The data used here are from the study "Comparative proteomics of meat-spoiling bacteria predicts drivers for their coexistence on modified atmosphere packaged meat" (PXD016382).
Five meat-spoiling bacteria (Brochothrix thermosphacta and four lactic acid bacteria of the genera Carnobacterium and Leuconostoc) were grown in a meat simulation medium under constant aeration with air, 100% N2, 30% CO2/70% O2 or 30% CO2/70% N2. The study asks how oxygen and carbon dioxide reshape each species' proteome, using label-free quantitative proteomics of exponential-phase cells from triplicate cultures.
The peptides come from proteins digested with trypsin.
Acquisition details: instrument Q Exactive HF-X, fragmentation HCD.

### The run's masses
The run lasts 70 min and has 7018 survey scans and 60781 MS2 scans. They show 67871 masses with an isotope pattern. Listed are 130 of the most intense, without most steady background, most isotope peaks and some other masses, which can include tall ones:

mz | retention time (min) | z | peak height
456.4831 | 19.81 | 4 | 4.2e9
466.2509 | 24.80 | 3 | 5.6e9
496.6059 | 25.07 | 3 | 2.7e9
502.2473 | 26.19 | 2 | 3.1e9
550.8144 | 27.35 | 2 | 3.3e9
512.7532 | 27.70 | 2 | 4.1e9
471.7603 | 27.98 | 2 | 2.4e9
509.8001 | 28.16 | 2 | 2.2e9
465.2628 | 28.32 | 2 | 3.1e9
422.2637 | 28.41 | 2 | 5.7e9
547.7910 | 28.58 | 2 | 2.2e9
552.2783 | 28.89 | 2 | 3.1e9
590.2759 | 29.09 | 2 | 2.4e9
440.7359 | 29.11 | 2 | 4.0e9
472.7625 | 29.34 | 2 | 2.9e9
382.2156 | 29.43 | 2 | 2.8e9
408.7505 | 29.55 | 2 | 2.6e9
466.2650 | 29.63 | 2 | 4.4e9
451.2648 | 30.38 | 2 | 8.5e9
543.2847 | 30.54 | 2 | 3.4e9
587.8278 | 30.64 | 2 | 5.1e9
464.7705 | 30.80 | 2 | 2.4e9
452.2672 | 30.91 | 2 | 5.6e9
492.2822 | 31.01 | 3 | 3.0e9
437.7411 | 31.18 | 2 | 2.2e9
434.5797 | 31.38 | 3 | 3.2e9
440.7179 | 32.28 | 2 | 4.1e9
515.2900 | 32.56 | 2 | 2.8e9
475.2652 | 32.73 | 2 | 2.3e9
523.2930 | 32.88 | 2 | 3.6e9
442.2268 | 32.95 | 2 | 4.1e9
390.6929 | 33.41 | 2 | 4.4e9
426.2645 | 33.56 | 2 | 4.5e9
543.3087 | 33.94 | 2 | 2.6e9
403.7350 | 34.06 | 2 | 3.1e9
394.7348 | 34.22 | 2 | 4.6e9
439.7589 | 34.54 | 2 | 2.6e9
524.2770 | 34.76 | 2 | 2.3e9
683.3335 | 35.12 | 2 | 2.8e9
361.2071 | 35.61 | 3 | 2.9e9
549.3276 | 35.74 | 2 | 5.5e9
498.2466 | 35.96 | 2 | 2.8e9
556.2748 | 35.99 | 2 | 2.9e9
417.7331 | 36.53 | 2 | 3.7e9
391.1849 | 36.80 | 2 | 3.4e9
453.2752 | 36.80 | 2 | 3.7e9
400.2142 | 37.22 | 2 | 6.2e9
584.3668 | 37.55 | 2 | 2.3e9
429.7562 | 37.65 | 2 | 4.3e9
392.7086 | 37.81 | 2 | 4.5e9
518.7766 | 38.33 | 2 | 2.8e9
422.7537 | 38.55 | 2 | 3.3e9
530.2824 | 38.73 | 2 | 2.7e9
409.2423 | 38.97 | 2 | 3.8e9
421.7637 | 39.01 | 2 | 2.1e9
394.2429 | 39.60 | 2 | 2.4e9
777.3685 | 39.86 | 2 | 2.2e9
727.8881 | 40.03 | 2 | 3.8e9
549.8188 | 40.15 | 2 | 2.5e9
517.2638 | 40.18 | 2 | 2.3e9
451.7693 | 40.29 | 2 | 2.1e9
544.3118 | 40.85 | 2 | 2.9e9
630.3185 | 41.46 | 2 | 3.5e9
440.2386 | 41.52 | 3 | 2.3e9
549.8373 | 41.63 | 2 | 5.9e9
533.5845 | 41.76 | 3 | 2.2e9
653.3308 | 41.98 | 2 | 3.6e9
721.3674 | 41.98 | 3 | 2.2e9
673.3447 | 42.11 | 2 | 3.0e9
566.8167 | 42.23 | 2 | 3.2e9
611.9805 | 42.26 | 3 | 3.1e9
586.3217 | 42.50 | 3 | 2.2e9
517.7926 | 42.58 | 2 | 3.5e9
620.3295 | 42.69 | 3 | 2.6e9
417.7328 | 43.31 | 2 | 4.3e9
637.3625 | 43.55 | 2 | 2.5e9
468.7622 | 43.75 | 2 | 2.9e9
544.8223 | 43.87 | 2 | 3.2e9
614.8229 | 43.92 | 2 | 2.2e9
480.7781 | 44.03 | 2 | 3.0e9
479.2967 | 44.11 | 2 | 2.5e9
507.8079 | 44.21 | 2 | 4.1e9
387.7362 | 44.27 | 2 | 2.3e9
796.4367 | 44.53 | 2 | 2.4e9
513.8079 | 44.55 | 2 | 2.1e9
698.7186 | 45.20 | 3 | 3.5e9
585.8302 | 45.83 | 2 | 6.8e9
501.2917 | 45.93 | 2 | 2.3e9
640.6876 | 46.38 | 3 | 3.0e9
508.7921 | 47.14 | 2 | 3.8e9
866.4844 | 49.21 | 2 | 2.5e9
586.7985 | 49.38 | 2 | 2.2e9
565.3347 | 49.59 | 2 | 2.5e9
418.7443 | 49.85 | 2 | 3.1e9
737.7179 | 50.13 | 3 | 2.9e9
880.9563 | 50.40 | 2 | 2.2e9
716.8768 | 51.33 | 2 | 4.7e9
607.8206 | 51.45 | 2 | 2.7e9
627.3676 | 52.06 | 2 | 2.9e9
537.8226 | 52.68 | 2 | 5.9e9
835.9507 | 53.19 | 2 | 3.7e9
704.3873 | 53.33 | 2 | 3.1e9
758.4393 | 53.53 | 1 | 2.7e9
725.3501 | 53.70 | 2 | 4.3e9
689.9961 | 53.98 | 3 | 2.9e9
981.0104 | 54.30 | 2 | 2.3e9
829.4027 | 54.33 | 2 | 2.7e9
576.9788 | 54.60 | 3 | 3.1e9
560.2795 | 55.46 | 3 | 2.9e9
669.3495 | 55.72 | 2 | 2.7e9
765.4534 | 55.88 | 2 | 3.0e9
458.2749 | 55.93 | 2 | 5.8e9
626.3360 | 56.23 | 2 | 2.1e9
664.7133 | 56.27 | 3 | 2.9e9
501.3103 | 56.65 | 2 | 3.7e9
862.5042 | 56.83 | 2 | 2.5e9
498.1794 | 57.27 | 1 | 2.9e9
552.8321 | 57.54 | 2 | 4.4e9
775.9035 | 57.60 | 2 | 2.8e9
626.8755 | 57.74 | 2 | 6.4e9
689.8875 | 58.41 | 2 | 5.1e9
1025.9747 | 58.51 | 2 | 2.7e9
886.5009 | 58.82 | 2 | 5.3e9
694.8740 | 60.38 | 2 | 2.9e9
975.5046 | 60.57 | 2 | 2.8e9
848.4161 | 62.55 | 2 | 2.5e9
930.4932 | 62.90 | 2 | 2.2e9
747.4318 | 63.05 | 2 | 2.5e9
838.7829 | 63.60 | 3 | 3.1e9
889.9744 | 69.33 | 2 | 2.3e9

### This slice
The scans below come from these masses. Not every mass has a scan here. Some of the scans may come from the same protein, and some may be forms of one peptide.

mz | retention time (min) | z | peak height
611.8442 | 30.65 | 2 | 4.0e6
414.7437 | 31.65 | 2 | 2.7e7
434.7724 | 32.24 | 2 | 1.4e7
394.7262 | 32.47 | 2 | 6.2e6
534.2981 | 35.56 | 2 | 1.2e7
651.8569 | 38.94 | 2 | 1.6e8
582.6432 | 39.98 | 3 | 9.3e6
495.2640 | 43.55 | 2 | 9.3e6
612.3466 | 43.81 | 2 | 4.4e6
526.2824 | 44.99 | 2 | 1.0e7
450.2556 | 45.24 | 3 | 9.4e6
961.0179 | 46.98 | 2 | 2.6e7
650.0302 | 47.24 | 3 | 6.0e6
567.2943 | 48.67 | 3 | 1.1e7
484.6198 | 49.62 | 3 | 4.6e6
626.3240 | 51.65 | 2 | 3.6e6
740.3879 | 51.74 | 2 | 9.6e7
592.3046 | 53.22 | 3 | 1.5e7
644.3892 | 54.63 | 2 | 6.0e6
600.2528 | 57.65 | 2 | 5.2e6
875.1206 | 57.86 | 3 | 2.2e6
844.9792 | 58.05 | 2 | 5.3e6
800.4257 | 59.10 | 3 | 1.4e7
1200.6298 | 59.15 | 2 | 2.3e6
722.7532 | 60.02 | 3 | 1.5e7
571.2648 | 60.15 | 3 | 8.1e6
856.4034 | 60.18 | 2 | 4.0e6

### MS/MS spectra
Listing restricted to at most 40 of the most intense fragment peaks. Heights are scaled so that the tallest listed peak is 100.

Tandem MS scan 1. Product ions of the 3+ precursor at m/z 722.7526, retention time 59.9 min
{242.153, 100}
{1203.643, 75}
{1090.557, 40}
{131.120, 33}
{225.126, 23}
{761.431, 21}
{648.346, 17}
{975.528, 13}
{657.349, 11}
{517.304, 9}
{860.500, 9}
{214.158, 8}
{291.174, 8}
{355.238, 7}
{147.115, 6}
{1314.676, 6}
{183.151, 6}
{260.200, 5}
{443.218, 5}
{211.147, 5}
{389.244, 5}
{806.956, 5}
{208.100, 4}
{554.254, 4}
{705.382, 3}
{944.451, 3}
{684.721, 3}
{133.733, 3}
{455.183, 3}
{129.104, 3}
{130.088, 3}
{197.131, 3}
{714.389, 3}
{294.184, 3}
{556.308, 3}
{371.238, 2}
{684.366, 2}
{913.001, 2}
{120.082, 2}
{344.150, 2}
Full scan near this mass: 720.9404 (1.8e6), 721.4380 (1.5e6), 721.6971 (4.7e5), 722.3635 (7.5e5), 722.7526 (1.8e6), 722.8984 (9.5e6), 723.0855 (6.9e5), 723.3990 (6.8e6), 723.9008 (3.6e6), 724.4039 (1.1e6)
Labelled peaks: 147.115 y1, 294.184 y2, 806.956 y13++, 211.147 b2, 129.104 y1-H2O, 130.088 y1-NH3, 913.001 y15-NH3++, 183.151 a2, 120.082 imm(F)
Peptide matches:
  IPIQTPLEQLHQNVLFFK selected as M+1	tentative
Protein: Uncharacterized protein (KII88_06330, A0AB35G0M2), if the peptide is right

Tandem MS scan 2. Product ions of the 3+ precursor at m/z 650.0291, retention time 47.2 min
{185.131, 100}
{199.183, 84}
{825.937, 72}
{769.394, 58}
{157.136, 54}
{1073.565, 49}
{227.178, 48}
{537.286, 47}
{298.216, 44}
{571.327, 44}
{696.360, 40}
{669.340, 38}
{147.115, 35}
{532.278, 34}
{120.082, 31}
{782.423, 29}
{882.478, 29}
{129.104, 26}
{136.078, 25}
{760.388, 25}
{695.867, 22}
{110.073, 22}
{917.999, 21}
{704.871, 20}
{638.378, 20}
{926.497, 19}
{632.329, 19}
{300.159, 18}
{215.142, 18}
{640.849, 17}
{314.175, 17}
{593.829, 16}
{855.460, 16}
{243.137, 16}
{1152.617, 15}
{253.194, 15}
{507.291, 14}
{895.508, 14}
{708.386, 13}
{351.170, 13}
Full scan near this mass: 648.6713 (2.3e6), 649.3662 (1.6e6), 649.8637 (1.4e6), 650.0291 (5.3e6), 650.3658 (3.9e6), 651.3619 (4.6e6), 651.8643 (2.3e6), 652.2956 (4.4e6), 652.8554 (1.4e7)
Labelled peaks: 147.115 y1, 532.278 y5, 669.340 y6, 782.423 y7, 895.508 y8, 1152.617 y10, 704.871 y12++, 769.394 y13++, 825.937 y14++, 882.478 y15++, 917.999 y16++, 185.131 b2, 298.216 b3, 129.104 y1-H2O, 632.329 y11-NH3++, 695.867 y12-H2O++, 696.360 y12-NH3++, 760.388 y13-H2O++, 157.136 a2, 199.183 int IL-CO, 215.142 int LE-CO, 227.178 int IL, 243.137 int LE, 110.073 imm(H)
Peptide matches:
  IAILEQQEQILHGEQAK	firm
Protein: MerR family transcriptional regulator (C122C_0043, A0A9Q3SYU5)

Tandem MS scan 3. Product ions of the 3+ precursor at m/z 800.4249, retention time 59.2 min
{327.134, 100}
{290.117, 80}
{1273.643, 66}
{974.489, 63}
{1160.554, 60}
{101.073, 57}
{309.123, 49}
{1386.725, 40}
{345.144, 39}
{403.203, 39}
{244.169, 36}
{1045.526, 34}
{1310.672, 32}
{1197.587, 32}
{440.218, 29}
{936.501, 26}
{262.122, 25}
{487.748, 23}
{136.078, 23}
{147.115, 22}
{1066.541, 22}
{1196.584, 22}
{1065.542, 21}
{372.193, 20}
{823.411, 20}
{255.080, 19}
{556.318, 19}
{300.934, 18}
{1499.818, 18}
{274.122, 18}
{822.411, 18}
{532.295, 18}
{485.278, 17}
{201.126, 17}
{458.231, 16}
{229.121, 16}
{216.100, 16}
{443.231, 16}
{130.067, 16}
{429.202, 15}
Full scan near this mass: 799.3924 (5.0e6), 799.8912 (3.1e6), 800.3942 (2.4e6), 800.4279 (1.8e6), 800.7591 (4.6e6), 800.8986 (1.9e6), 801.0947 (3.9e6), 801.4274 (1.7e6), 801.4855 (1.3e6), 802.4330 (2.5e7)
Labelled peaks: 147.115 y1, 532.295 y4, 974.489 y8, 487.748 y8++, 1045.526 y9, 1160.554 y10, 1273.643 y11, 1386.725 y12, 1499.818 y13, 345.144 b3, 458.231 b4, 327.134 b3-H2O, 440.218 b4-H2O, 201.126 int VT, 216.100 int SQ, 229.121 int ID, 372.193 int GTNV, 101.073 imm(Q)
Peptide matches:
  ESQLAGTNVLIIDAPDMVTHFK	good
Protein: Uncharacterized protein (KII88_02270, A0AB35FXH0)

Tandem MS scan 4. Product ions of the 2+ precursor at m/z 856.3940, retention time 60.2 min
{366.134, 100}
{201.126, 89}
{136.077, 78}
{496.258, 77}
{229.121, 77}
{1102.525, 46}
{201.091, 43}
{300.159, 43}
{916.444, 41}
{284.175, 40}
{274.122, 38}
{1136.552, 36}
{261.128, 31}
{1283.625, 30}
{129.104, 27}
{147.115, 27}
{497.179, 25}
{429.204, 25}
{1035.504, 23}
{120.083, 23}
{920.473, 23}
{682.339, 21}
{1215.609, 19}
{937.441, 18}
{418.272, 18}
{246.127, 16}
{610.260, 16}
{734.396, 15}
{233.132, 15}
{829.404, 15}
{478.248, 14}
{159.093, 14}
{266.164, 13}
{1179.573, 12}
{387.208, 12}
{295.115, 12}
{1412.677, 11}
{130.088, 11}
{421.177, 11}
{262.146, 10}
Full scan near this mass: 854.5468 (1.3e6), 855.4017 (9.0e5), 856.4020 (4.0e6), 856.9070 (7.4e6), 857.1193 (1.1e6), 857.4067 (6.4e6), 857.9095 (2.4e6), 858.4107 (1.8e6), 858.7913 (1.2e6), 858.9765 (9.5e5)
Labelled peaks: 147.115 y1, 284.175 y2, 496.258 y4, 682.339 y5, 829.404 y6, 916.444 y7, 1102.525 y8, 1215.609 y9, 366.134 b3, 497.179 b4, 610.260 b5, 129.104 y1-H2O, 130.088 y1-NH3, 266.164 y2-H2O, 478.248 y4-H2O, 246.127 int WS-CO, 274.122 int WS, 295.115 int YM, 387.208 int LWS, 120.083 imm(F), 136.077 imm(Y), 159.093 imm(W)
Peptide matches:
  SDYMLWSFWPDHK	firm
Protein: Uncharacterized protein (KII88_02270, A0AB35FXH0)

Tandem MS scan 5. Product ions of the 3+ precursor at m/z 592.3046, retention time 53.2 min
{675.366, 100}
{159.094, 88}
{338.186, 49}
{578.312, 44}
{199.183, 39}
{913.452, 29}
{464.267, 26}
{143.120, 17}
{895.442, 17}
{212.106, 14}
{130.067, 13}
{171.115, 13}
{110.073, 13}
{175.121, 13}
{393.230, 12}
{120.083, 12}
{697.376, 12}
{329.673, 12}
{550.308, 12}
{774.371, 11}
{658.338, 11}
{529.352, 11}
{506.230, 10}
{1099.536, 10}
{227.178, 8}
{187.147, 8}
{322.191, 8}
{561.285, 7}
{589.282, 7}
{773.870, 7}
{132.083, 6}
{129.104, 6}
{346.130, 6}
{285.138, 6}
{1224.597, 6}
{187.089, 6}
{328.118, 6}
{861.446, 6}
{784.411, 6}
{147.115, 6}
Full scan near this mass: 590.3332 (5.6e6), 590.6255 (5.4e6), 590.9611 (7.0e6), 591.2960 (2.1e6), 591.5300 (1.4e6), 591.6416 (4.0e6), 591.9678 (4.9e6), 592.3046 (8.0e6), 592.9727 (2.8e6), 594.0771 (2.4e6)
Labelled peaks: 175.121 y1, 322.191 y2, 393.230 y3, 464.267 y4, 578.312 y5, 675.366 y6, 338.186 y6++, 861.446 y7, 1224.597 y10, 171.115 b2, 550.308 b5, 697.376 b6, 784.411 b7, 913.452 b8, 1099.536 b9, 561.285 y5-NH3, 658.338 y6-NH3, 329.673 y6-NH3++, 895.442 b8-H2O, 143.120 a2, 212.106 int PN, 285.138 int HF, 110.073 imm(H), 120.083 imm(F), 159.094 imm(W)
Peptide matches:
  VAELHFSEWPNAAFR selected as M+1	firm
Protein: Uncharacterized protein (KII88_04475, A0AB35FZ62)

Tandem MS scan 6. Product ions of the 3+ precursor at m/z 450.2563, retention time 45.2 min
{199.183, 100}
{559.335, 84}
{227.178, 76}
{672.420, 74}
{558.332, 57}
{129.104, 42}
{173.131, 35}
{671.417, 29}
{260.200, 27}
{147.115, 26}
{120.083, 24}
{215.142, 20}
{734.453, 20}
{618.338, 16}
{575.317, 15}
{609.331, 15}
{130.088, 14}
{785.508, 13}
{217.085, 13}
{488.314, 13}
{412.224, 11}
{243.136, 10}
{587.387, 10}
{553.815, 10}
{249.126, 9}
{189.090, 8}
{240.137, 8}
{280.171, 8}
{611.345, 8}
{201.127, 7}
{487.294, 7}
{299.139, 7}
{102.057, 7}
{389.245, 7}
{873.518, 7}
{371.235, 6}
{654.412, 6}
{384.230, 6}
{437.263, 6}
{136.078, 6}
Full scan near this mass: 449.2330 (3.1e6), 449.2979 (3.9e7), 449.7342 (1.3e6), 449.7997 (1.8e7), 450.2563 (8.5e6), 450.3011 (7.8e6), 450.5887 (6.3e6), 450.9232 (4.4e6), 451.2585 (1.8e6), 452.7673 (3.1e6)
Labelled peaks: 147.115 y1, 260.200 y2, 389.245 y3, 488.314 y4, 587.387 y5, 734.453 y6, 553.815 y9++, 618.338 y10++, 243.136 b2, 129.104 y1-H2O, 130.088 y1-NH3, 371.235 y3-H2O, 487.294 y8-H2O++, 609.331 y10-H2O++, 215.142 a2, 102.057 imm(E), 120.083 imm(F)
Peptide matches:
  IEDEKFVVELK	firm
Protein: Large ribosomal subunit protein bL9 (rplI, A0AB35G1X6)

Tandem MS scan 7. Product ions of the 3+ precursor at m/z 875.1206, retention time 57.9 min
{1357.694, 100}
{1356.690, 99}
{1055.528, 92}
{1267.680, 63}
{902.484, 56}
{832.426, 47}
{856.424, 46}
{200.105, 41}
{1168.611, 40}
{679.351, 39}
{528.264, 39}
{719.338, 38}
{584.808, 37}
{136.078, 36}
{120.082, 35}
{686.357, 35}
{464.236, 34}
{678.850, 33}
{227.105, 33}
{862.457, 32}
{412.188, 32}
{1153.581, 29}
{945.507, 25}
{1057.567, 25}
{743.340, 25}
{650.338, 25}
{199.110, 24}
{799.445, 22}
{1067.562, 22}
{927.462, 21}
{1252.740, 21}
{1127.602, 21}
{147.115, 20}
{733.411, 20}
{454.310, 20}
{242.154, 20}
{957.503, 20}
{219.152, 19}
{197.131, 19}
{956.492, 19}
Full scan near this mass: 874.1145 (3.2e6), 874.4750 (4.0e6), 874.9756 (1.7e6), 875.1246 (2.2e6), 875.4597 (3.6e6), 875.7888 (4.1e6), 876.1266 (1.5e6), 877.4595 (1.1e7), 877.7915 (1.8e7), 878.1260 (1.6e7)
Labelled peaks: 147.115 y1, 719.338 y7, 832.426 y8, 945.507 y9, 1356.690 y13, 678.850 y13++, 743.340 b6, 856.424 b7, 927.462 b8, 464.236 b8++, 1055.528 b9, 528.264 b9++, 1168.611 b10, 584.808 b10++, 1267.680 b11, 197.131 int VP, 199.110 int PE-CO, 200.105 int AQ, 227.105 int PE, 242.154 int QL, 412.188 int PENA, 679.351 y13++ isotope, 1357.694 y13 isotope
Peptide matches:
  DRNDELIAQLVPENAILAQNSN[+0.9840]GK	tentative
  DRNDELIAQLVPENAILAQN[+0.9840]SNGK	speculative
Protein: Uncharacterized protein (KII88_02270, A0AB35FXH0)

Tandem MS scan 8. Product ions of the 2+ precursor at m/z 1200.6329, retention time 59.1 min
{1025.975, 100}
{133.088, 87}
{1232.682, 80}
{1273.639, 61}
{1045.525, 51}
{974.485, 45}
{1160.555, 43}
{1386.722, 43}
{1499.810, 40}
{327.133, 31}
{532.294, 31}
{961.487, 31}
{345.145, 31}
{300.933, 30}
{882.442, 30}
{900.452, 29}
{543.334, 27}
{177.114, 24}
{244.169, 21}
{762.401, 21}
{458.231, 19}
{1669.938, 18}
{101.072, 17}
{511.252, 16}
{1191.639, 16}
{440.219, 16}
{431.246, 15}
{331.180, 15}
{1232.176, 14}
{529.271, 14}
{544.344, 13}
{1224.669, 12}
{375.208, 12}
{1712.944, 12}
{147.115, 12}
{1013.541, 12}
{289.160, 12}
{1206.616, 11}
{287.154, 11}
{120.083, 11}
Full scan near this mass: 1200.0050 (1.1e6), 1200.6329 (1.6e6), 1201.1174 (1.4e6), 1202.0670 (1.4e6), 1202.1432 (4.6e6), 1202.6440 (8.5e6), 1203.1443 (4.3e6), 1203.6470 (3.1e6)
Labelled peaks: 147.115 y1, 431.246 y3, 532.294 y4, 762.401 y6, 974.485 y8, 1045.525 y9, 1160.555 y10, 1273.639 y11, 1386.722 y12, 1499.810 y13, 345.145 b3, 458.231 b4, 529.271 b5, 900.452 b9, 1013.541 b10, 327.133 b3-H2O, 440.219 b4-H2O, 511.252 b5-H2O, 882.442 b9-H2O, 101.072 imm(Q), 120.083 imm(F)
Peptide matches:
  ESQLAGTNVLIIDAPDMVTHFK selected as M+1	firm
Protein: Uncharacterized protein (KII88_02270, A0AB35FXH0)

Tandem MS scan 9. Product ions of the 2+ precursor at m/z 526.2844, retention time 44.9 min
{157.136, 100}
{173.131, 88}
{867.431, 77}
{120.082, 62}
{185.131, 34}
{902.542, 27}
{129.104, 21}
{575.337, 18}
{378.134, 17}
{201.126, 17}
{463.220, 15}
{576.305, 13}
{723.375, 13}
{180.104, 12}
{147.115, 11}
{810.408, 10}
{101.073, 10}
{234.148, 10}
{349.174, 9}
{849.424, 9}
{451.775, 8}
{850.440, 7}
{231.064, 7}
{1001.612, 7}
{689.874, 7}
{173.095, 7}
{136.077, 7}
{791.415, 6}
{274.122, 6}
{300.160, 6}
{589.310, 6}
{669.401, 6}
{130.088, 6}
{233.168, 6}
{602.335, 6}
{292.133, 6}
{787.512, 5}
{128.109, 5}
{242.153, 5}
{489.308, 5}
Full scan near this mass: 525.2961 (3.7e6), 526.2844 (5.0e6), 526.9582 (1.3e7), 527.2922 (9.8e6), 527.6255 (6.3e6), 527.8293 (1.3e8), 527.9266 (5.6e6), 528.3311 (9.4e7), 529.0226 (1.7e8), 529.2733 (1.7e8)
Labelled peaks: 147.115 y1, 349.174 y3, 463.220 y4, 576.305 y5, 723.375 y6, 810.408 y7, 867.431 y8, 185.131 b2, 242.153 b3, 129.104 y1-H2O, 130.088 y1-NH3, 849.424 y8-H2O, 157.136 a2, 274.122 int GSF-H2O, 292.133 int GSF, 120.082 imm(F)
Peptide matches:
  ALGSFLNSDK	good
Protein: Uncharacterized protein (KII88_02270, A0AB35FXH0)

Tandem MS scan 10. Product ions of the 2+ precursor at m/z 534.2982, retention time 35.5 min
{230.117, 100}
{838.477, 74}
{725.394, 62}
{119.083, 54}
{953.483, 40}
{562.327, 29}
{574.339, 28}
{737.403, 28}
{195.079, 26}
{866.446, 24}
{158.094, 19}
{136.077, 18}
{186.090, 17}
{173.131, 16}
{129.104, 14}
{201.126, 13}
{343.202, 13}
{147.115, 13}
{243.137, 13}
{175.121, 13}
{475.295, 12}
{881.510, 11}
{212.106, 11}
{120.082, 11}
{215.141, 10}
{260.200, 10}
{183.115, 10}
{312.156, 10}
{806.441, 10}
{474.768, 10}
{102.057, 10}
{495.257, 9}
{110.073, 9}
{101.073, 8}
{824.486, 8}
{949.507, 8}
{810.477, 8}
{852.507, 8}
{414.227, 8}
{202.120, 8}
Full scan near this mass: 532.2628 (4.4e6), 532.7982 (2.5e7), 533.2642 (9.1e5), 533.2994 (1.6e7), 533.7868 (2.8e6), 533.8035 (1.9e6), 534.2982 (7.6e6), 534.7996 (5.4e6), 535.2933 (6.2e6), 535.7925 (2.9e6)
Labelled peaks: 147.115 y1, 260.200 y2, 475.295 y4, 562.327 y5, 725.394 y6, 838.477 y7, 230.117 b2, 343.202 b3, 129.104 y1-H2O, 949.507 y8-NH3, 474.768 y8-H2O++, 212.106 b2-H2O, 202.120 a2, 101.073 imm(Q), 136.077 imm(Y)
Peptide matches:
  TQLYSSQLK	firm
Protein: Uncharacterized protein (KII88_04475, A0AB35FZ62)

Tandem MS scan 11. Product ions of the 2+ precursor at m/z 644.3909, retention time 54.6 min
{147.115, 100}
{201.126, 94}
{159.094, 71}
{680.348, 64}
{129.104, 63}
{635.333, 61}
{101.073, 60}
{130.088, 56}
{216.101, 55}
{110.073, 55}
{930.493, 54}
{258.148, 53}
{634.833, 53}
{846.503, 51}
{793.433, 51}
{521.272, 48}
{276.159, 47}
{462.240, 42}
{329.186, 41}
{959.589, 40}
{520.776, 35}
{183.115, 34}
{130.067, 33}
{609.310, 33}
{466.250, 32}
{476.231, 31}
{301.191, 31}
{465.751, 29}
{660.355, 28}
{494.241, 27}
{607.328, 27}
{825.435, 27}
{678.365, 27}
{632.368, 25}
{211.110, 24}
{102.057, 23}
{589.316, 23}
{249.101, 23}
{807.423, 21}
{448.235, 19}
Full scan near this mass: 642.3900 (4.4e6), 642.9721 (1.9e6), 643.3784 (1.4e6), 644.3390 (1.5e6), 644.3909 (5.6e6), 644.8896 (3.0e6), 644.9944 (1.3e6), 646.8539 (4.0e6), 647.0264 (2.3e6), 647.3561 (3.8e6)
Labelled peaks: 147.115 y1, 632.368 y6, 846.503 y8, 959.589 y9, 216.101 b3, 329.186 b4, 129.104 y1-H2O, 130.088 y1-NH3, 301.191 a4, 102.057 imm(E)
Peptide matches:
  SGAIITIGEVSLK	good
Protein: Uncharacterized protein (KII88_04475, A0AB35FZ62)

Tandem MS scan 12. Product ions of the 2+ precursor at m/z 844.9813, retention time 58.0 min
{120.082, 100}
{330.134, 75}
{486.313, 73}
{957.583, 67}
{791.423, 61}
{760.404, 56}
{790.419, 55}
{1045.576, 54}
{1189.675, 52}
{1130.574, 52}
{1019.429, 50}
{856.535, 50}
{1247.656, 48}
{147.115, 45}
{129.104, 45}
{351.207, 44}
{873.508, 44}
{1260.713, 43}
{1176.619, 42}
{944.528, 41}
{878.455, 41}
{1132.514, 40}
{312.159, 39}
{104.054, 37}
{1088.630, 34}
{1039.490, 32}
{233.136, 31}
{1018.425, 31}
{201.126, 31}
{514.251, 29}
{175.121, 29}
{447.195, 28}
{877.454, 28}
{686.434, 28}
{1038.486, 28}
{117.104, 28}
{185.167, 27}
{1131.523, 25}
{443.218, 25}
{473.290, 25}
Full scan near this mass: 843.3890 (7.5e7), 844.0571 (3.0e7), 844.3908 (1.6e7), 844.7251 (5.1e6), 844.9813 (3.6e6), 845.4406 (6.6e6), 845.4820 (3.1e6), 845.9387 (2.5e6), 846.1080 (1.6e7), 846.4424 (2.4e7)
Labelled peaks: 175.121 y1, 486.313 y4, 686.434 y6, 856.535 y8, 957.583 y9, 1088.630 y10, 1189.675 y11, 1260.713 y12, 201.126 b2, 312.159 b3-H2O, 104.054 imm(M)
Peptide matches:
  ISEVATMTGLSIPTLR	firm
Protein: MerR family transcriptional regulator (C122C_0043, A0A9Q3SYU5)
Likely interfering peptide: DVDIAMTALSEAGIQR, 2+, precursor 845.44. Ions: 330.134 b3, 443.218 b4, 473.290 y4, 760.404 y7, 944.528 y9, 1045.576 y10, 1176.619 y11, 1247.656 y12

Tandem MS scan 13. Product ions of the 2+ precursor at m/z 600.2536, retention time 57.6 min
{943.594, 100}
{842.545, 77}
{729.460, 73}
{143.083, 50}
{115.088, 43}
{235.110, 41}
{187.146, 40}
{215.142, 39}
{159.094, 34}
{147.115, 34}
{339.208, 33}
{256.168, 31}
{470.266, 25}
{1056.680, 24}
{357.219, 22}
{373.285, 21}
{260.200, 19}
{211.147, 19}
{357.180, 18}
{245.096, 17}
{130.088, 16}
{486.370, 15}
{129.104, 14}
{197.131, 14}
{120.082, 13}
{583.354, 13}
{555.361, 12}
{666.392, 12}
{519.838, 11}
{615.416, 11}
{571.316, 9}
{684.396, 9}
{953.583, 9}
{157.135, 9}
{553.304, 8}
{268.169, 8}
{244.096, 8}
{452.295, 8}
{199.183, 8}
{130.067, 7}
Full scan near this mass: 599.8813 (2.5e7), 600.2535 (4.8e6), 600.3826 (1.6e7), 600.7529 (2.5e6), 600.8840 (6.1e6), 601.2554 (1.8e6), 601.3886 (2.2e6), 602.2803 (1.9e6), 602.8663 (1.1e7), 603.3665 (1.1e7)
Labelled peaks: 245.096 b2-H2O, 235.110 a2, 120.082 imm(F), 159.094 imm(W)
Peptide matches:
  DFDDKMWWG	tentative
Protein: Uncharacterized protein (KII88_02270, A0AB35FXH0), if the peptide is right

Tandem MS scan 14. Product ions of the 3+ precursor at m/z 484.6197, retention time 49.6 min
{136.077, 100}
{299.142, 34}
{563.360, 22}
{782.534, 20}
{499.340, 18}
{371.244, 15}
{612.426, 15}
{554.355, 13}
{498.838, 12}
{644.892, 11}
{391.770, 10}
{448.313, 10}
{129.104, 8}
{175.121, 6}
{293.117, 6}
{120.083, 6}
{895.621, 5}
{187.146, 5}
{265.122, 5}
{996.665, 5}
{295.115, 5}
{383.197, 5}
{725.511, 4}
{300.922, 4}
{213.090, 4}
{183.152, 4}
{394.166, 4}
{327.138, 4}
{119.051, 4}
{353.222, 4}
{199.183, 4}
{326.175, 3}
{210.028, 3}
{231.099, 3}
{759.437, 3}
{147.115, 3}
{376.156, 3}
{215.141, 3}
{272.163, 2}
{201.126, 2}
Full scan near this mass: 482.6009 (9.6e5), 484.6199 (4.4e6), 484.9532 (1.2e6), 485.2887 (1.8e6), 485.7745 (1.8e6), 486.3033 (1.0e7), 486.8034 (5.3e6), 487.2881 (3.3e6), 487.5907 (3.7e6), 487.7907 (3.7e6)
Labelled peaks: 175.121 y1, 371.244 y3, 499.340 y4, 612.426 y5, 725.511 y6, 782.534 y7, 391.770 y7++, 895.621 y8, 448.313 y8++, 996.665 y9, 498.838 y9++, 563.360 y10++, 644.892 y11++, 327.138 b2, 554.355 y10-H2O++, 299.142 a2, 187.146 int TL-CO, 213.090 int ET-H2O, 215.141 int TL, 231.099 int ET, 265.122 int YE-CO, 272.163 int TLG, 293.117 int YE, 376.156 int YET-H2O, 394.166 int YET, 136.077 imm(Y)
Peptide matches:
  YYETLGLLKPVR	firm
Protein: MerR family transcriptional regulator (C122C_0043, A0A9Q3SYU5)

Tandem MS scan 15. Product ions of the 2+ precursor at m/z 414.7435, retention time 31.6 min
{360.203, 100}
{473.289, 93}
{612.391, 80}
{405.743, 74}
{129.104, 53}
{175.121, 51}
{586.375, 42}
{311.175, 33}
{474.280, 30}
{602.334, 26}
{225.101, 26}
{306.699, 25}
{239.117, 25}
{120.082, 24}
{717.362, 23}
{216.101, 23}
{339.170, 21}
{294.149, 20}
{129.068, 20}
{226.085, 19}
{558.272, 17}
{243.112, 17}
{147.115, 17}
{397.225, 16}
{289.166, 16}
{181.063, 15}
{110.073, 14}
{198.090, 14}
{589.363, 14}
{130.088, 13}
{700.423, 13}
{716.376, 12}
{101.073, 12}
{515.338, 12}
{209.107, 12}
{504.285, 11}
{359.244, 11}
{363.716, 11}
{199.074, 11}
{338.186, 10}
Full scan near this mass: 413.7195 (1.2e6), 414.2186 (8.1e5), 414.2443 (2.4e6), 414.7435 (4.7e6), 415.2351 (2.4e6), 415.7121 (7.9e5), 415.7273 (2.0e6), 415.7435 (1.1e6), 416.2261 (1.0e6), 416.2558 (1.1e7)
Labelled peaks: 175.121 y1, 289.166 y2, 360.203 y3, 473.289 y4, 586.375 y5, 700.423 y6, 243.112 b2, 225.101 b2-H2O, 226.085 b2-NH3, 338.186 b3-H2O, 339.170 b3-NH3, 101.073 a1, 405.743 precursor-H2O++
Peptide matches:
  QNILANR	firm
Protein: Uncharacterized protein (KII88_06330, A0AB35G0M2)

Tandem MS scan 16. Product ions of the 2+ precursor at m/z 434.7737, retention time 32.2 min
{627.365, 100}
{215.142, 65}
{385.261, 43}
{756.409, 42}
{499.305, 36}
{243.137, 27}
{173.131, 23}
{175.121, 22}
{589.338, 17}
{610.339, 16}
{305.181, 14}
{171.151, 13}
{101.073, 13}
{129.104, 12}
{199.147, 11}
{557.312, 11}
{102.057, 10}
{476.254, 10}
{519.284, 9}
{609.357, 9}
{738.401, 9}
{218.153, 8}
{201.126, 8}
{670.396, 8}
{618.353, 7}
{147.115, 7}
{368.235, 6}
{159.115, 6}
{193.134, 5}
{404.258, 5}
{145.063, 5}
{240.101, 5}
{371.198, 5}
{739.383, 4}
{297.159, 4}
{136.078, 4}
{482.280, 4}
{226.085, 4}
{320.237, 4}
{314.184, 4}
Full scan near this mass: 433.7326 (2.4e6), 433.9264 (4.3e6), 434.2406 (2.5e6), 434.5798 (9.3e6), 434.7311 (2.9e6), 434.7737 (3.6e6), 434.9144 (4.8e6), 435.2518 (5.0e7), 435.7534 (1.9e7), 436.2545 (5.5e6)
Labelled peaks: 147.115 y1, 557.312 y5, 670.396 y6, 199.147 b2, 129.104 y1-H2O, 171.151 a2
Peptide matches:
  VVLPNAQK	speculative
Protein: Uncharacterized protein (KII88_04475, A0AB35FZ62), if the peptide is right

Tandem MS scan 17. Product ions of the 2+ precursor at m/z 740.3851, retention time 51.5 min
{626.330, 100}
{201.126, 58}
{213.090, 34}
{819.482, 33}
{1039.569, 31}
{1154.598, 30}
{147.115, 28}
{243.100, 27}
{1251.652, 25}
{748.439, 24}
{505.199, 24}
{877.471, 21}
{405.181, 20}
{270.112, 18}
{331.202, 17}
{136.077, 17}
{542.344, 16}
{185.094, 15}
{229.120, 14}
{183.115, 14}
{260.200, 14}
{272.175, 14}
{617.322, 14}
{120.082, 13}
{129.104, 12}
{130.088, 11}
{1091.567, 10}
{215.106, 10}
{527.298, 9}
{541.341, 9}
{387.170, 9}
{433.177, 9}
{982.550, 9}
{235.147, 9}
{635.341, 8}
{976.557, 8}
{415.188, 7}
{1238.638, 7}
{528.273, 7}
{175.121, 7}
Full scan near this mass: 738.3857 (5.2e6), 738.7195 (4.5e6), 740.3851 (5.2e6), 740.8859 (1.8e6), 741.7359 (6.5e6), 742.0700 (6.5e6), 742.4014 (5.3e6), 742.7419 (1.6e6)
Labelled peaks: 147.115 y1, 260.200 y2, 748.439 y6, 819.482 y7, 982.550 y8, 1039.569 y9, 1154.598 y10, 1251.652 y11, 626.330 y11++, 229.120 b2, 129.104 y1-H2O, 130.088 y1-NH3, 617.322 y11-H2O++, 201.126 a2, 185.094 int PD-CO, 213.090 int PD, 270.112 int PDG, 433.177 int PDGY, 120.082 imm(F), 136.077 imm(Y)
Peptide matches:
  EVPDGYANNFLIK	firm
Protein: Large ribosomal subunit protein bL9 (rplI, A0AB35G1X6)

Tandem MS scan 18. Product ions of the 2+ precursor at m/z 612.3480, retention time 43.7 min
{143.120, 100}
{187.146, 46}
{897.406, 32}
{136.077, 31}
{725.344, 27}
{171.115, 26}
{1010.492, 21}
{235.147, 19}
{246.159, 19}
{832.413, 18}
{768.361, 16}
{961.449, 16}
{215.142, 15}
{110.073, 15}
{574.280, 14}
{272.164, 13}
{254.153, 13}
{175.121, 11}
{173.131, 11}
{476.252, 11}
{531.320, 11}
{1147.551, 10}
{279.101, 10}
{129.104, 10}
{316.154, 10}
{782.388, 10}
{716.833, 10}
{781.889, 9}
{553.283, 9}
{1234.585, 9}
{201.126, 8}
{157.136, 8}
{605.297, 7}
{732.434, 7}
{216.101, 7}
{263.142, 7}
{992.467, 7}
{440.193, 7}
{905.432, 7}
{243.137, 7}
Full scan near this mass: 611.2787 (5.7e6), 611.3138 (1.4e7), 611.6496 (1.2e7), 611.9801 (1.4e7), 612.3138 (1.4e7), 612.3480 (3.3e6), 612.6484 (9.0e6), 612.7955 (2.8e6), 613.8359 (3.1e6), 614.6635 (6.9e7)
Labelled peaks: 129.104 y1-H2O
Peptide matches:
  M[+15.9949]KVVFLEDVK	tentative
Protein: Large ribosomal subunit protein bL9 (rplI, A0AB35G1X6), if the peptide is right

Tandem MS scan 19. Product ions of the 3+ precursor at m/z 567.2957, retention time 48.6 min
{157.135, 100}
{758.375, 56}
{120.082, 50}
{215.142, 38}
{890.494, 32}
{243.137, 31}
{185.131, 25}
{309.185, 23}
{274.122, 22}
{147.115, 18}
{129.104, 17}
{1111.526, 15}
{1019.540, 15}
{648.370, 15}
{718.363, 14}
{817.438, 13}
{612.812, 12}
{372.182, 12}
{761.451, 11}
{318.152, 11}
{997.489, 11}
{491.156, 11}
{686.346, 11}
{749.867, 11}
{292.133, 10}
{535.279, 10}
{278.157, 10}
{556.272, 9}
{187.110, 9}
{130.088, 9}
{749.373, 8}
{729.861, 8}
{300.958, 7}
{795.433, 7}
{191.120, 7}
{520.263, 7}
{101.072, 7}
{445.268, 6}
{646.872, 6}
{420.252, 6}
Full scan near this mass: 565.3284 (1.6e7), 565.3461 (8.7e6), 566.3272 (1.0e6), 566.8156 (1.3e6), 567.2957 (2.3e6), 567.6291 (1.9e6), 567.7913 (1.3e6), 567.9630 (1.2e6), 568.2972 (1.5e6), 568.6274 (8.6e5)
Against scan 9, this peptide measures about 648.31 Da heavier. Shared peaks include that scan's b2 and y1. Moved by the same mass: that scan's y3 to 997.489 (y8 here), y4 to 1111.526 (y9 here).
Labelled peaks: 147.115 y1, 278.157 y2, 520.263 y4, 795.433 y6, 997.489 y8, 1111.526 y9, 556.272 y9++, 612.812 y10++, 686.346 y11++, 729.861 y12++, 758.375 y13++, 185.131 b2, 129.104 y1-H2O, 130.088 y1-NH3, 749.373 y13-H2O++, 749.867 y13-NH3++, 157.135 a2, 274.122 int GSF-H2O, 292.133 int GSF, 101.072 imm(Q), 120.082 imm(F)
Peptide matches:
  ALGSFLNSDKFNQMK	firm
Protein: Uncharacterized protein (KII88_02270, A0AB35FXH0)

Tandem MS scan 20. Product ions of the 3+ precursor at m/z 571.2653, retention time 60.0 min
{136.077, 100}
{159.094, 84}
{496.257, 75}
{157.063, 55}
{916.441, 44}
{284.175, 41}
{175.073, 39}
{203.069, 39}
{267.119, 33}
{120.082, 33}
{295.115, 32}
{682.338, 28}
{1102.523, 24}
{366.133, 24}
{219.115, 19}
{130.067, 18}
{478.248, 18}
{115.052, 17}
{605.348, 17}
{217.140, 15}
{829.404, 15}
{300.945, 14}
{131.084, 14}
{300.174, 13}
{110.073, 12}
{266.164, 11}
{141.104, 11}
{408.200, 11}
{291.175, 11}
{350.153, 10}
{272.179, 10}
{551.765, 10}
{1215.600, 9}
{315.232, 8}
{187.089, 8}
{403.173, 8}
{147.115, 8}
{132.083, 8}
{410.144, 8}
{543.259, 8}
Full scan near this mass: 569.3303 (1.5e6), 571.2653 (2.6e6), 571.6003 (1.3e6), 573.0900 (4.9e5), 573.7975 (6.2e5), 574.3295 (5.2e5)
Same neutral mass as scan 4, at another charge and at about the same time. The peaks in common include scan 4's y1, y2, y4, y5, y6, y7, y8 and y9.
Labelled peaks: 147.115 y1, 284.175 y2, 496.257 y4, 682.338 y5, 829.404 y6, 916.441 y7, 1102.523 y8, 551.765 y8++, 1215.600 y9, 203.069 b2, 366.133 b3, 266.164 y2-H2O, 478.248 y4-H2O, 175.073 a2, 267.119 int YM-CO, 272.179 int LW-CO, 295.115 int YM, 300.174 int LW, 350.153 int PDH, 408.200 int YML, 410.144 int DYM, 110.073 imm(H), 120.082 imm(F), 136.077 imm(Y), 159.094 imm(W)
Peptide matches:
  SDYMLWSFWPDHK	firm
Protein: Uncharacterized protein (KII88_02270, A0AB35FXH0)

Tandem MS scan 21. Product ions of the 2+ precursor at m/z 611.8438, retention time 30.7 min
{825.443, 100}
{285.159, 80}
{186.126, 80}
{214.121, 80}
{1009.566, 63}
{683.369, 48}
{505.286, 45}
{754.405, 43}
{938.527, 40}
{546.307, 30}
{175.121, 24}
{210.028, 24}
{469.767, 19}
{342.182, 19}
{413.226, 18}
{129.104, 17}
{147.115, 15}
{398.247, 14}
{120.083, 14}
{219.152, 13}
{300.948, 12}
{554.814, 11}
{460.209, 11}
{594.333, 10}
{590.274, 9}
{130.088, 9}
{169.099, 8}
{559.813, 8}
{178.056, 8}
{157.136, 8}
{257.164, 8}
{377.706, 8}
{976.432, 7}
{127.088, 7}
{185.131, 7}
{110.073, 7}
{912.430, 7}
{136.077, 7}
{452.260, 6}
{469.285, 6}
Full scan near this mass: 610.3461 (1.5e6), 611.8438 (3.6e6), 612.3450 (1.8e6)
Labelled peaks: 175.121 y1, 546.307 y5, 683.369 y6, 754.405 y7, 377.706 y7++, 825.443 y8, 413.226 y8++, 938.527 y9, 469.767 y9++, 1009.566 y10, 505.286 y10++, 214.121 b2, 285.159 b3, 398.247 b4, 469.285 b5, 452.260 b5-NH3, 186.126 a2, 257.164 a3, 157.136 int AI-CO, 185.131 int AI, 110.073 imm(H)
Peptide matches:
  NVAIAAHGNSLR	fair

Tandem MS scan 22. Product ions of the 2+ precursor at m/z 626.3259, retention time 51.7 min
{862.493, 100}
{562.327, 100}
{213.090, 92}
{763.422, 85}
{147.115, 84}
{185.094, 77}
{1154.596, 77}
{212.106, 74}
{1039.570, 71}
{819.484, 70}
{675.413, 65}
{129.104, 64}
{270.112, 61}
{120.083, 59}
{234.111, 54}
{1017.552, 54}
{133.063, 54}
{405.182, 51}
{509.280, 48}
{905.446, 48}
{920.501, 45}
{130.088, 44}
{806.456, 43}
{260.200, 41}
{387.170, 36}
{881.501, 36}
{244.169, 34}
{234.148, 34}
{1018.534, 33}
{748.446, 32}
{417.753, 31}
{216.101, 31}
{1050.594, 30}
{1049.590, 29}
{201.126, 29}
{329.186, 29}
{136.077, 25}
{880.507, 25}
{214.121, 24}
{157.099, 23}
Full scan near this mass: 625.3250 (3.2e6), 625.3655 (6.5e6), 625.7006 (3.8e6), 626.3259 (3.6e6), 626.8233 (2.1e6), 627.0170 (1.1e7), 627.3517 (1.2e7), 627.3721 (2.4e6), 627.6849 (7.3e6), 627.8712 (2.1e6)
Relative to scan 17, the neutral mass is about 228.12 Da lighter. The peaks in common include that scan's y1, y2, y6, y7, y9 and y10.
Labelled peaks: 147.115 y1, 260.200 y2, 748.446 y6, 819.484 y7, 1039.570 y9, 1154.596 y10, 213.090 b2, 270.112 b3, 129.104 y1-H2O, 130.088 y1-NH3, 185.094 a2, 120.083 imm(F), 136.077 imm(Y)
Peptide matches:
  PDGYANNFLIK	firm
Protein: Large ribosomal subunit protein bL9 (rplI, A0AB35G1X6)

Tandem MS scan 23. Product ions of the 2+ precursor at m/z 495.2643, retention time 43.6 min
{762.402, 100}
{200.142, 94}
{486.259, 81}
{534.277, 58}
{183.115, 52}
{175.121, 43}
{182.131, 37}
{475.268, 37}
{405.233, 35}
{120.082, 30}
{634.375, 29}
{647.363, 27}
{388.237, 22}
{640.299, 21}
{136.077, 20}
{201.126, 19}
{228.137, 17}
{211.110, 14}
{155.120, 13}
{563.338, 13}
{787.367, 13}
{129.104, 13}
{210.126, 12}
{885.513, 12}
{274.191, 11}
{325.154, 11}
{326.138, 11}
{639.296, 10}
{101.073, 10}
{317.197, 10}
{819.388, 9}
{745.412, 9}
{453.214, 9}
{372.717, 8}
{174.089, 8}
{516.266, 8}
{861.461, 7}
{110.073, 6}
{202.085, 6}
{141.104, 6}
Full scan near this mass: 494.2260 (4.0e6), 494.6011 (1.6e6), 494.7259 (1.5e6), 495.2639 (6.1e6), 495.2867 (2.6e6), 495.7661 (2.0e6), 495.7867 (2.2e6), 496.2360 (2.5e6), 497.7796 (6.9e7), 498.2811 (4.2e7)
Labelled peaks: 175.121 y1, 274.191 y2, 405.233 y3, 534.277 y4, 647.363 y5, 861.461 y7, 228.137 b2, 516.266 y4-H2O, 210.126 b2-H2O, 211.110 b2-NH3, 325.154 b3-H2O, 326.138 b3-NH3, 101.073 a1, 200.142 a2, 486.259 precursor-H2O++
Peptide matches:
  QVDLEMVR	firm
Protein: Uncharacterized protein (KII88_04475, A0AB35FZ62)

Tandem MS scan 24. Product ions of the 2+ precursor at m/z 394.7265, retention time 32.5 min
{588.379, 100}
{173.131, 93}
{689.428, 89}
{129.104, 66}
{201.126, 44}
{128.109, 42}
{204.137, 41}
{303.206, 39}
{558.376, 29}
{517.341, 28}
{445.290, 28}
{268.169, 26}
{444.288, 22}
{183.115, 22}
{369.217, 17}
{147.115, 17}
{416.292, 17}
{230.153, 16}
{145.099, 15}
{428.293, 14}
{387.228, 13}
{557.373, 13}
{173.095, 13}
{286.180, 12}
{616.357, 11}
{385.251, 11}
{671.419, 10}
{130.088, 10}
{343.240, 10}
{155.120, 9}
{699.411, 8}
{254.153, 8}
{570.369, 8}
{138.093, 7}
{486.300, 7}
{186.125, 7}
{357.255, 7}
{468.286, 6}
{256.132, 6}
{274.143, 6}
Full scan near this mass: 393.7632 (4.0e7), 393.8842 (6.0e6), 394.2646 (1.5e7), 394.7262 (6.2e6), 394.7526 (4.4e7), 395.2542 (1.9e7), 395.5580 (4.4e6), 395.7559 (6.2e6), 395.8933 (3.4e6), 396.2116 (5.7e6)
Labelled peaks: 147.115 y1, 428.293 y4, 616.357 y6, 173.095 b2, 129.104 y1-H2O, 130.088 y1-NH3, 201.126 y2-NH3, 145.099 a2
Peptide matches:
  ATGMPLAK	speculative
Protein: MerR family transcriptional regulator (C122C_0043, A0A9Q3SYU5), if the peptide is right

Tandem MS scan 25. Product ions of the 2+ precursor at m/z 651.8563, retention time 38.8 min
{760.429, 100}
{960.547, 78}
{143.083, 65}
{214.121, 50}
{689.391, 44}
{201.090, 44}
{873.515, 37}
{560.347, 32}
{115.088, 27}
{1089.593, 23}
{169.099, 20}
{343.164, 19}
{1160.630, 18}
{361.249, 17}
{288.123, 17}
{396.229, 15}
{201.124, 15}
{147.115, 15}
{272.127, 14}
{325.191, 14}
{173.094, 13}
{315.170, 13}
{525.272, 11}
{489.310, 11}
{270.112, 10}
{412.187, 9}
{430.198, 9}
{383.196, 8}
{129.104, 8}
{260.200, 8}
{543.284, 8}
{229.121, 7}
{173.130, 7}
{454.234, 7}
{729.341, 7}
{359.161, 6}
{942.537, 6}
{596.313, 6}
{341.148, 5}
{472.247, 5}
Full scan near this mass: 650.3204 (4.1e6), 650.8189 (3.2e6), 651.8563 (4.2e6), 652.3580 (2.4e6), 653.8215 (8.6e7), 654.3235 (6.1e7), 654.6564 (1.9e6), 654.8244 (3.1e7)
Labelled peaks: 147.115 y1, 260.200 y2, 361.249 y3, 489.310 y4, 560.347 y5, 689.391 y6, 760.429 y7, 873.515 y8, 960.547 y9, 1089.593 y10, 1160.630 y11, 143.083 b2, 214.121 b3, 343.164 b4, 430.198 b5, 543.284 b6, 129.104 y1-H2O, 942.537 y9-H2O, 412.187 b5-H2O, 525.272 b6-H2O, 596.313 b7-H2O, 115.088 a2, 315.170 a4, 173.094 int AE-CO, 173.130 int SL-CO, 201.090 int AE, 201.124 int SL, 270.112 int AES-H2O, 272.127 int AAE, 288.123 int AES, 359.161 int AAES
Peptide matches:
  AAAESLAEAQTLK	firm
Protein: Large ribosomal subunit protein bL9 (rplI, A0AB35G1X6)

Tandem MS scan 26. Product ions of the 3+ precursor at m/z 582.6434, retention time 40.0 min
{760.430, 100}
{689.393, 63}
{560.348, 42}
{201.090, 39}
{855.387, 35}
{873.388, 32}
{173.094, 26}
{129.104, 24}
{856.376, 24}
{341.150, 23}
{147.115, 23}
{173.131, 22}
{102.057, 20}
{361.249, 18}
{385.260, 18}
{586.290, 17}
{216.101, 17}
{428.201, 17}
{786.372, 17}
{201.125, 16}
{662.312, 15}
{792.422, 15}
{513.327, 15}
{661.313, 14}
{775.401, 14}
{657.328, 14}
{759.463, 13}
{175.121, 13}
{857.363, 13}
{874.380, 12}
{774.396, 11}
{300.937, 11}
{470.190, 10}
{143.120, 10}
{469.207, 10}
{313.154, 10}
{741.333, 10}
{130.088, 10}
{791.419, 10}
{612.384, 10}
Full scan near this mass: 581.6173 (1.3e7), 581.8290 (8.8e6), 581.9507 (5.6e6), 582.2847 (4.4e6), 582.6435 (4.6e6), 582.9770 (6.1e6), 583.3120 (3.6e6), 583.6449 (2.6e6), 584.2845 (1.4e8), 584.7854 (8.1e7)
Compared with scan 25, this peptide measures about 443.21 Da heavier. The peaks in common include scan 25's y1, y3, y5, y6 and y7. Moved by the same mass: scan 25's b2 to 586.290 (b6 here), b3 to 657.328 (b7 here), b4 to 786.372 (b8 here).
Labelled peaks: 147.115 y1, 361.249 y3, 560.348 y5, 689.393 y6, 760.430 y7, 201.090 b2, 586.290 b6, 657.328 b7, 786.372 b8, 129.104 y1-H2O, 130.088 y1-NH3, 856.376 b9-NH3, 428.201 b9-H2O++, 173.094 a2, 173.131 int SL-CO, 201.125 int SL, 102.057 imm(E)
Peptide matches:
  AEDKAAAESLAEAQTLK	firm
Protein: Large ribosomal subunit protein bL9 (rplI, A0AB35G1X6)

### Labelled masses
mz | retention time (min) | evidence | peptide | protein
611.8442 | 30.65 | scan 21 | NVAIAAHGNSLR (uncertain) | -
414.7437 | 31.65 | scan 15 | QNILANR | Uncharacterized protein (A0AB35G0M2)
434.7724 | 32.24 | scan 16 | VVLPNAQK (only a guess) | Uncharacterized protein (A0AB35FZ62), if the peptide is right
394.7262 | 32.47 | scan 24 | ATGMPLAK (only a guess) | MerR family transcriptional regulator (A0A9Q3SYU5), if the peptide is right
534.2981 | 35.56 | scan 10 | TQLYSSQLK | Uncharacterized protein (A0AB35FZ62)
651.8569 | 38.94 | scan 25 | AAAESLAEAQTLK | rplI
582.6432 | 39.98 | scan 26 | AEDKAAAESLAEAQTLK | rplI
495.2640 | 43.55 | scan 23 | QVDLEMVR | Uncharacterized protein (A0AB35FZ62)
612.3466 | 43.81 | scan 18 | M[+15.9949]KVVFLEDVK (uncertain) | rplI, if the peptide is right
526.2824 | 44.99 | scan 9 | ALGSFLNSDK | Uncharacterized protein (A0AB35FXH0)
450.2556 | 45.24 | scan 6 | IEDEKFVVELK | rplI
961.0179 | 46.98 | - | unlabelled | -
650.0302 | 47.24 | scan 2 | IAILEQQEQILHGEQAK | MerR family transcriptional regulator (A0A9Q3SYU5)
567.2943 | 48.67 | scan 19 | ALGSFLNSDKFNQMK | Uncharacterized protein (A0AB35FXH0)
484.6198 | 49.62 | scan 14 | YYETLGLLKPVR | MerR family transcriptional regulator (A0A9Q3SYU5)
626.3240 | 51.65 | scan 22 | PDGYANNFLIK | rplI
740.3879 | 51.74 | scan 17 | EVPDGYANNFLIK | rplI
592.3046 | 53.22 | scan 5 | VAELHFSEWPNAAFR selected as M+1 | Uncharacterized protein (A0AB35FZ62)
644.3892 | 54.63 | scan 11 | SGAIITIGEVSLK | Uncharacterized protein (A0AB35FZ62)
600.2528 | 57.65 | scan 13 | DFDDKMWWG (uncertain) | Uncharacterized protein (A0AB35FXH0), if the peptide is right
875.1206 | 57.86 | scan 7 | DRNDELIAQLVPENAILAQNSN[+0.9840]GK (site uncertain) | Uncharacterized protein (A0AB35FXH0)
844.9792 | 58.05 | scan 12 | ISEVATMTGLSIPTLR | MerR family transcriptional regulator (A0A9Q3SYU5)
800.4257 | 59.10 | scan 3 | ESQLAGTNVLIIDAPDMVTHFK | Uncharacterized protein (A0AB35FXH0)
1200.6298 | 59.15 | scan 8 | ESQLAGTNVLIIDAPDMVTHFK selected as M+1 | Uncharacterized protein (A0AB35FXH0)
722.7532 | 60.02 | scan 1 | IPIQTPLEQLHQNVLFFK selected as M+1 (only a guess) | Uncharacterized protein (A0AB35G0M2), if the peptide is right
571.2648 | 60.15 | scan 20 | SDYMLWSFWPDHK | Uncharacterized protein (A0AB35FXH0)
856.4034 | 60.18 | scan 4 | SDYMLWSFWPDHK | Uncharacterized protein (A0AB35FXH0)

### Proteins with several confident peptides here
- Scans 2, 12 and 14: 3 peptides of MerR family transcriptional regulator (C122C_0043, A0A9Q3SYU5). These scans cover residues 7-34 and 84-100 of its 126 residues. Scan 24 may belong here too.
- Scans 3, 4, 7, 8, 9, 19 and 20: 5 peptides of Uncharacterized protein (KII88_02270, A0AB35FXH0). These scans cover residues 33-54 and 82-133 of its 169 residues. Scan 13 may belong here too.
- Scans 5, 10, 11 and 23: 4 peptides of Uncharacterized protein (KII88_04475, A0AB35FZ62). These scans cover residues 6-14, 97-111, 198-205 and 235-247 of its 305 residues. Scan 16 may belong here too.
- Scans 6, 17, 22, 25 and 26: 5 peptides of Large ribosomal subunit protein bL9 (rplI, A0AB35G1X6). These scans cover residues 20-32, 53-69 and 72-82 of its 150 residues. Scan 18 may belong here too.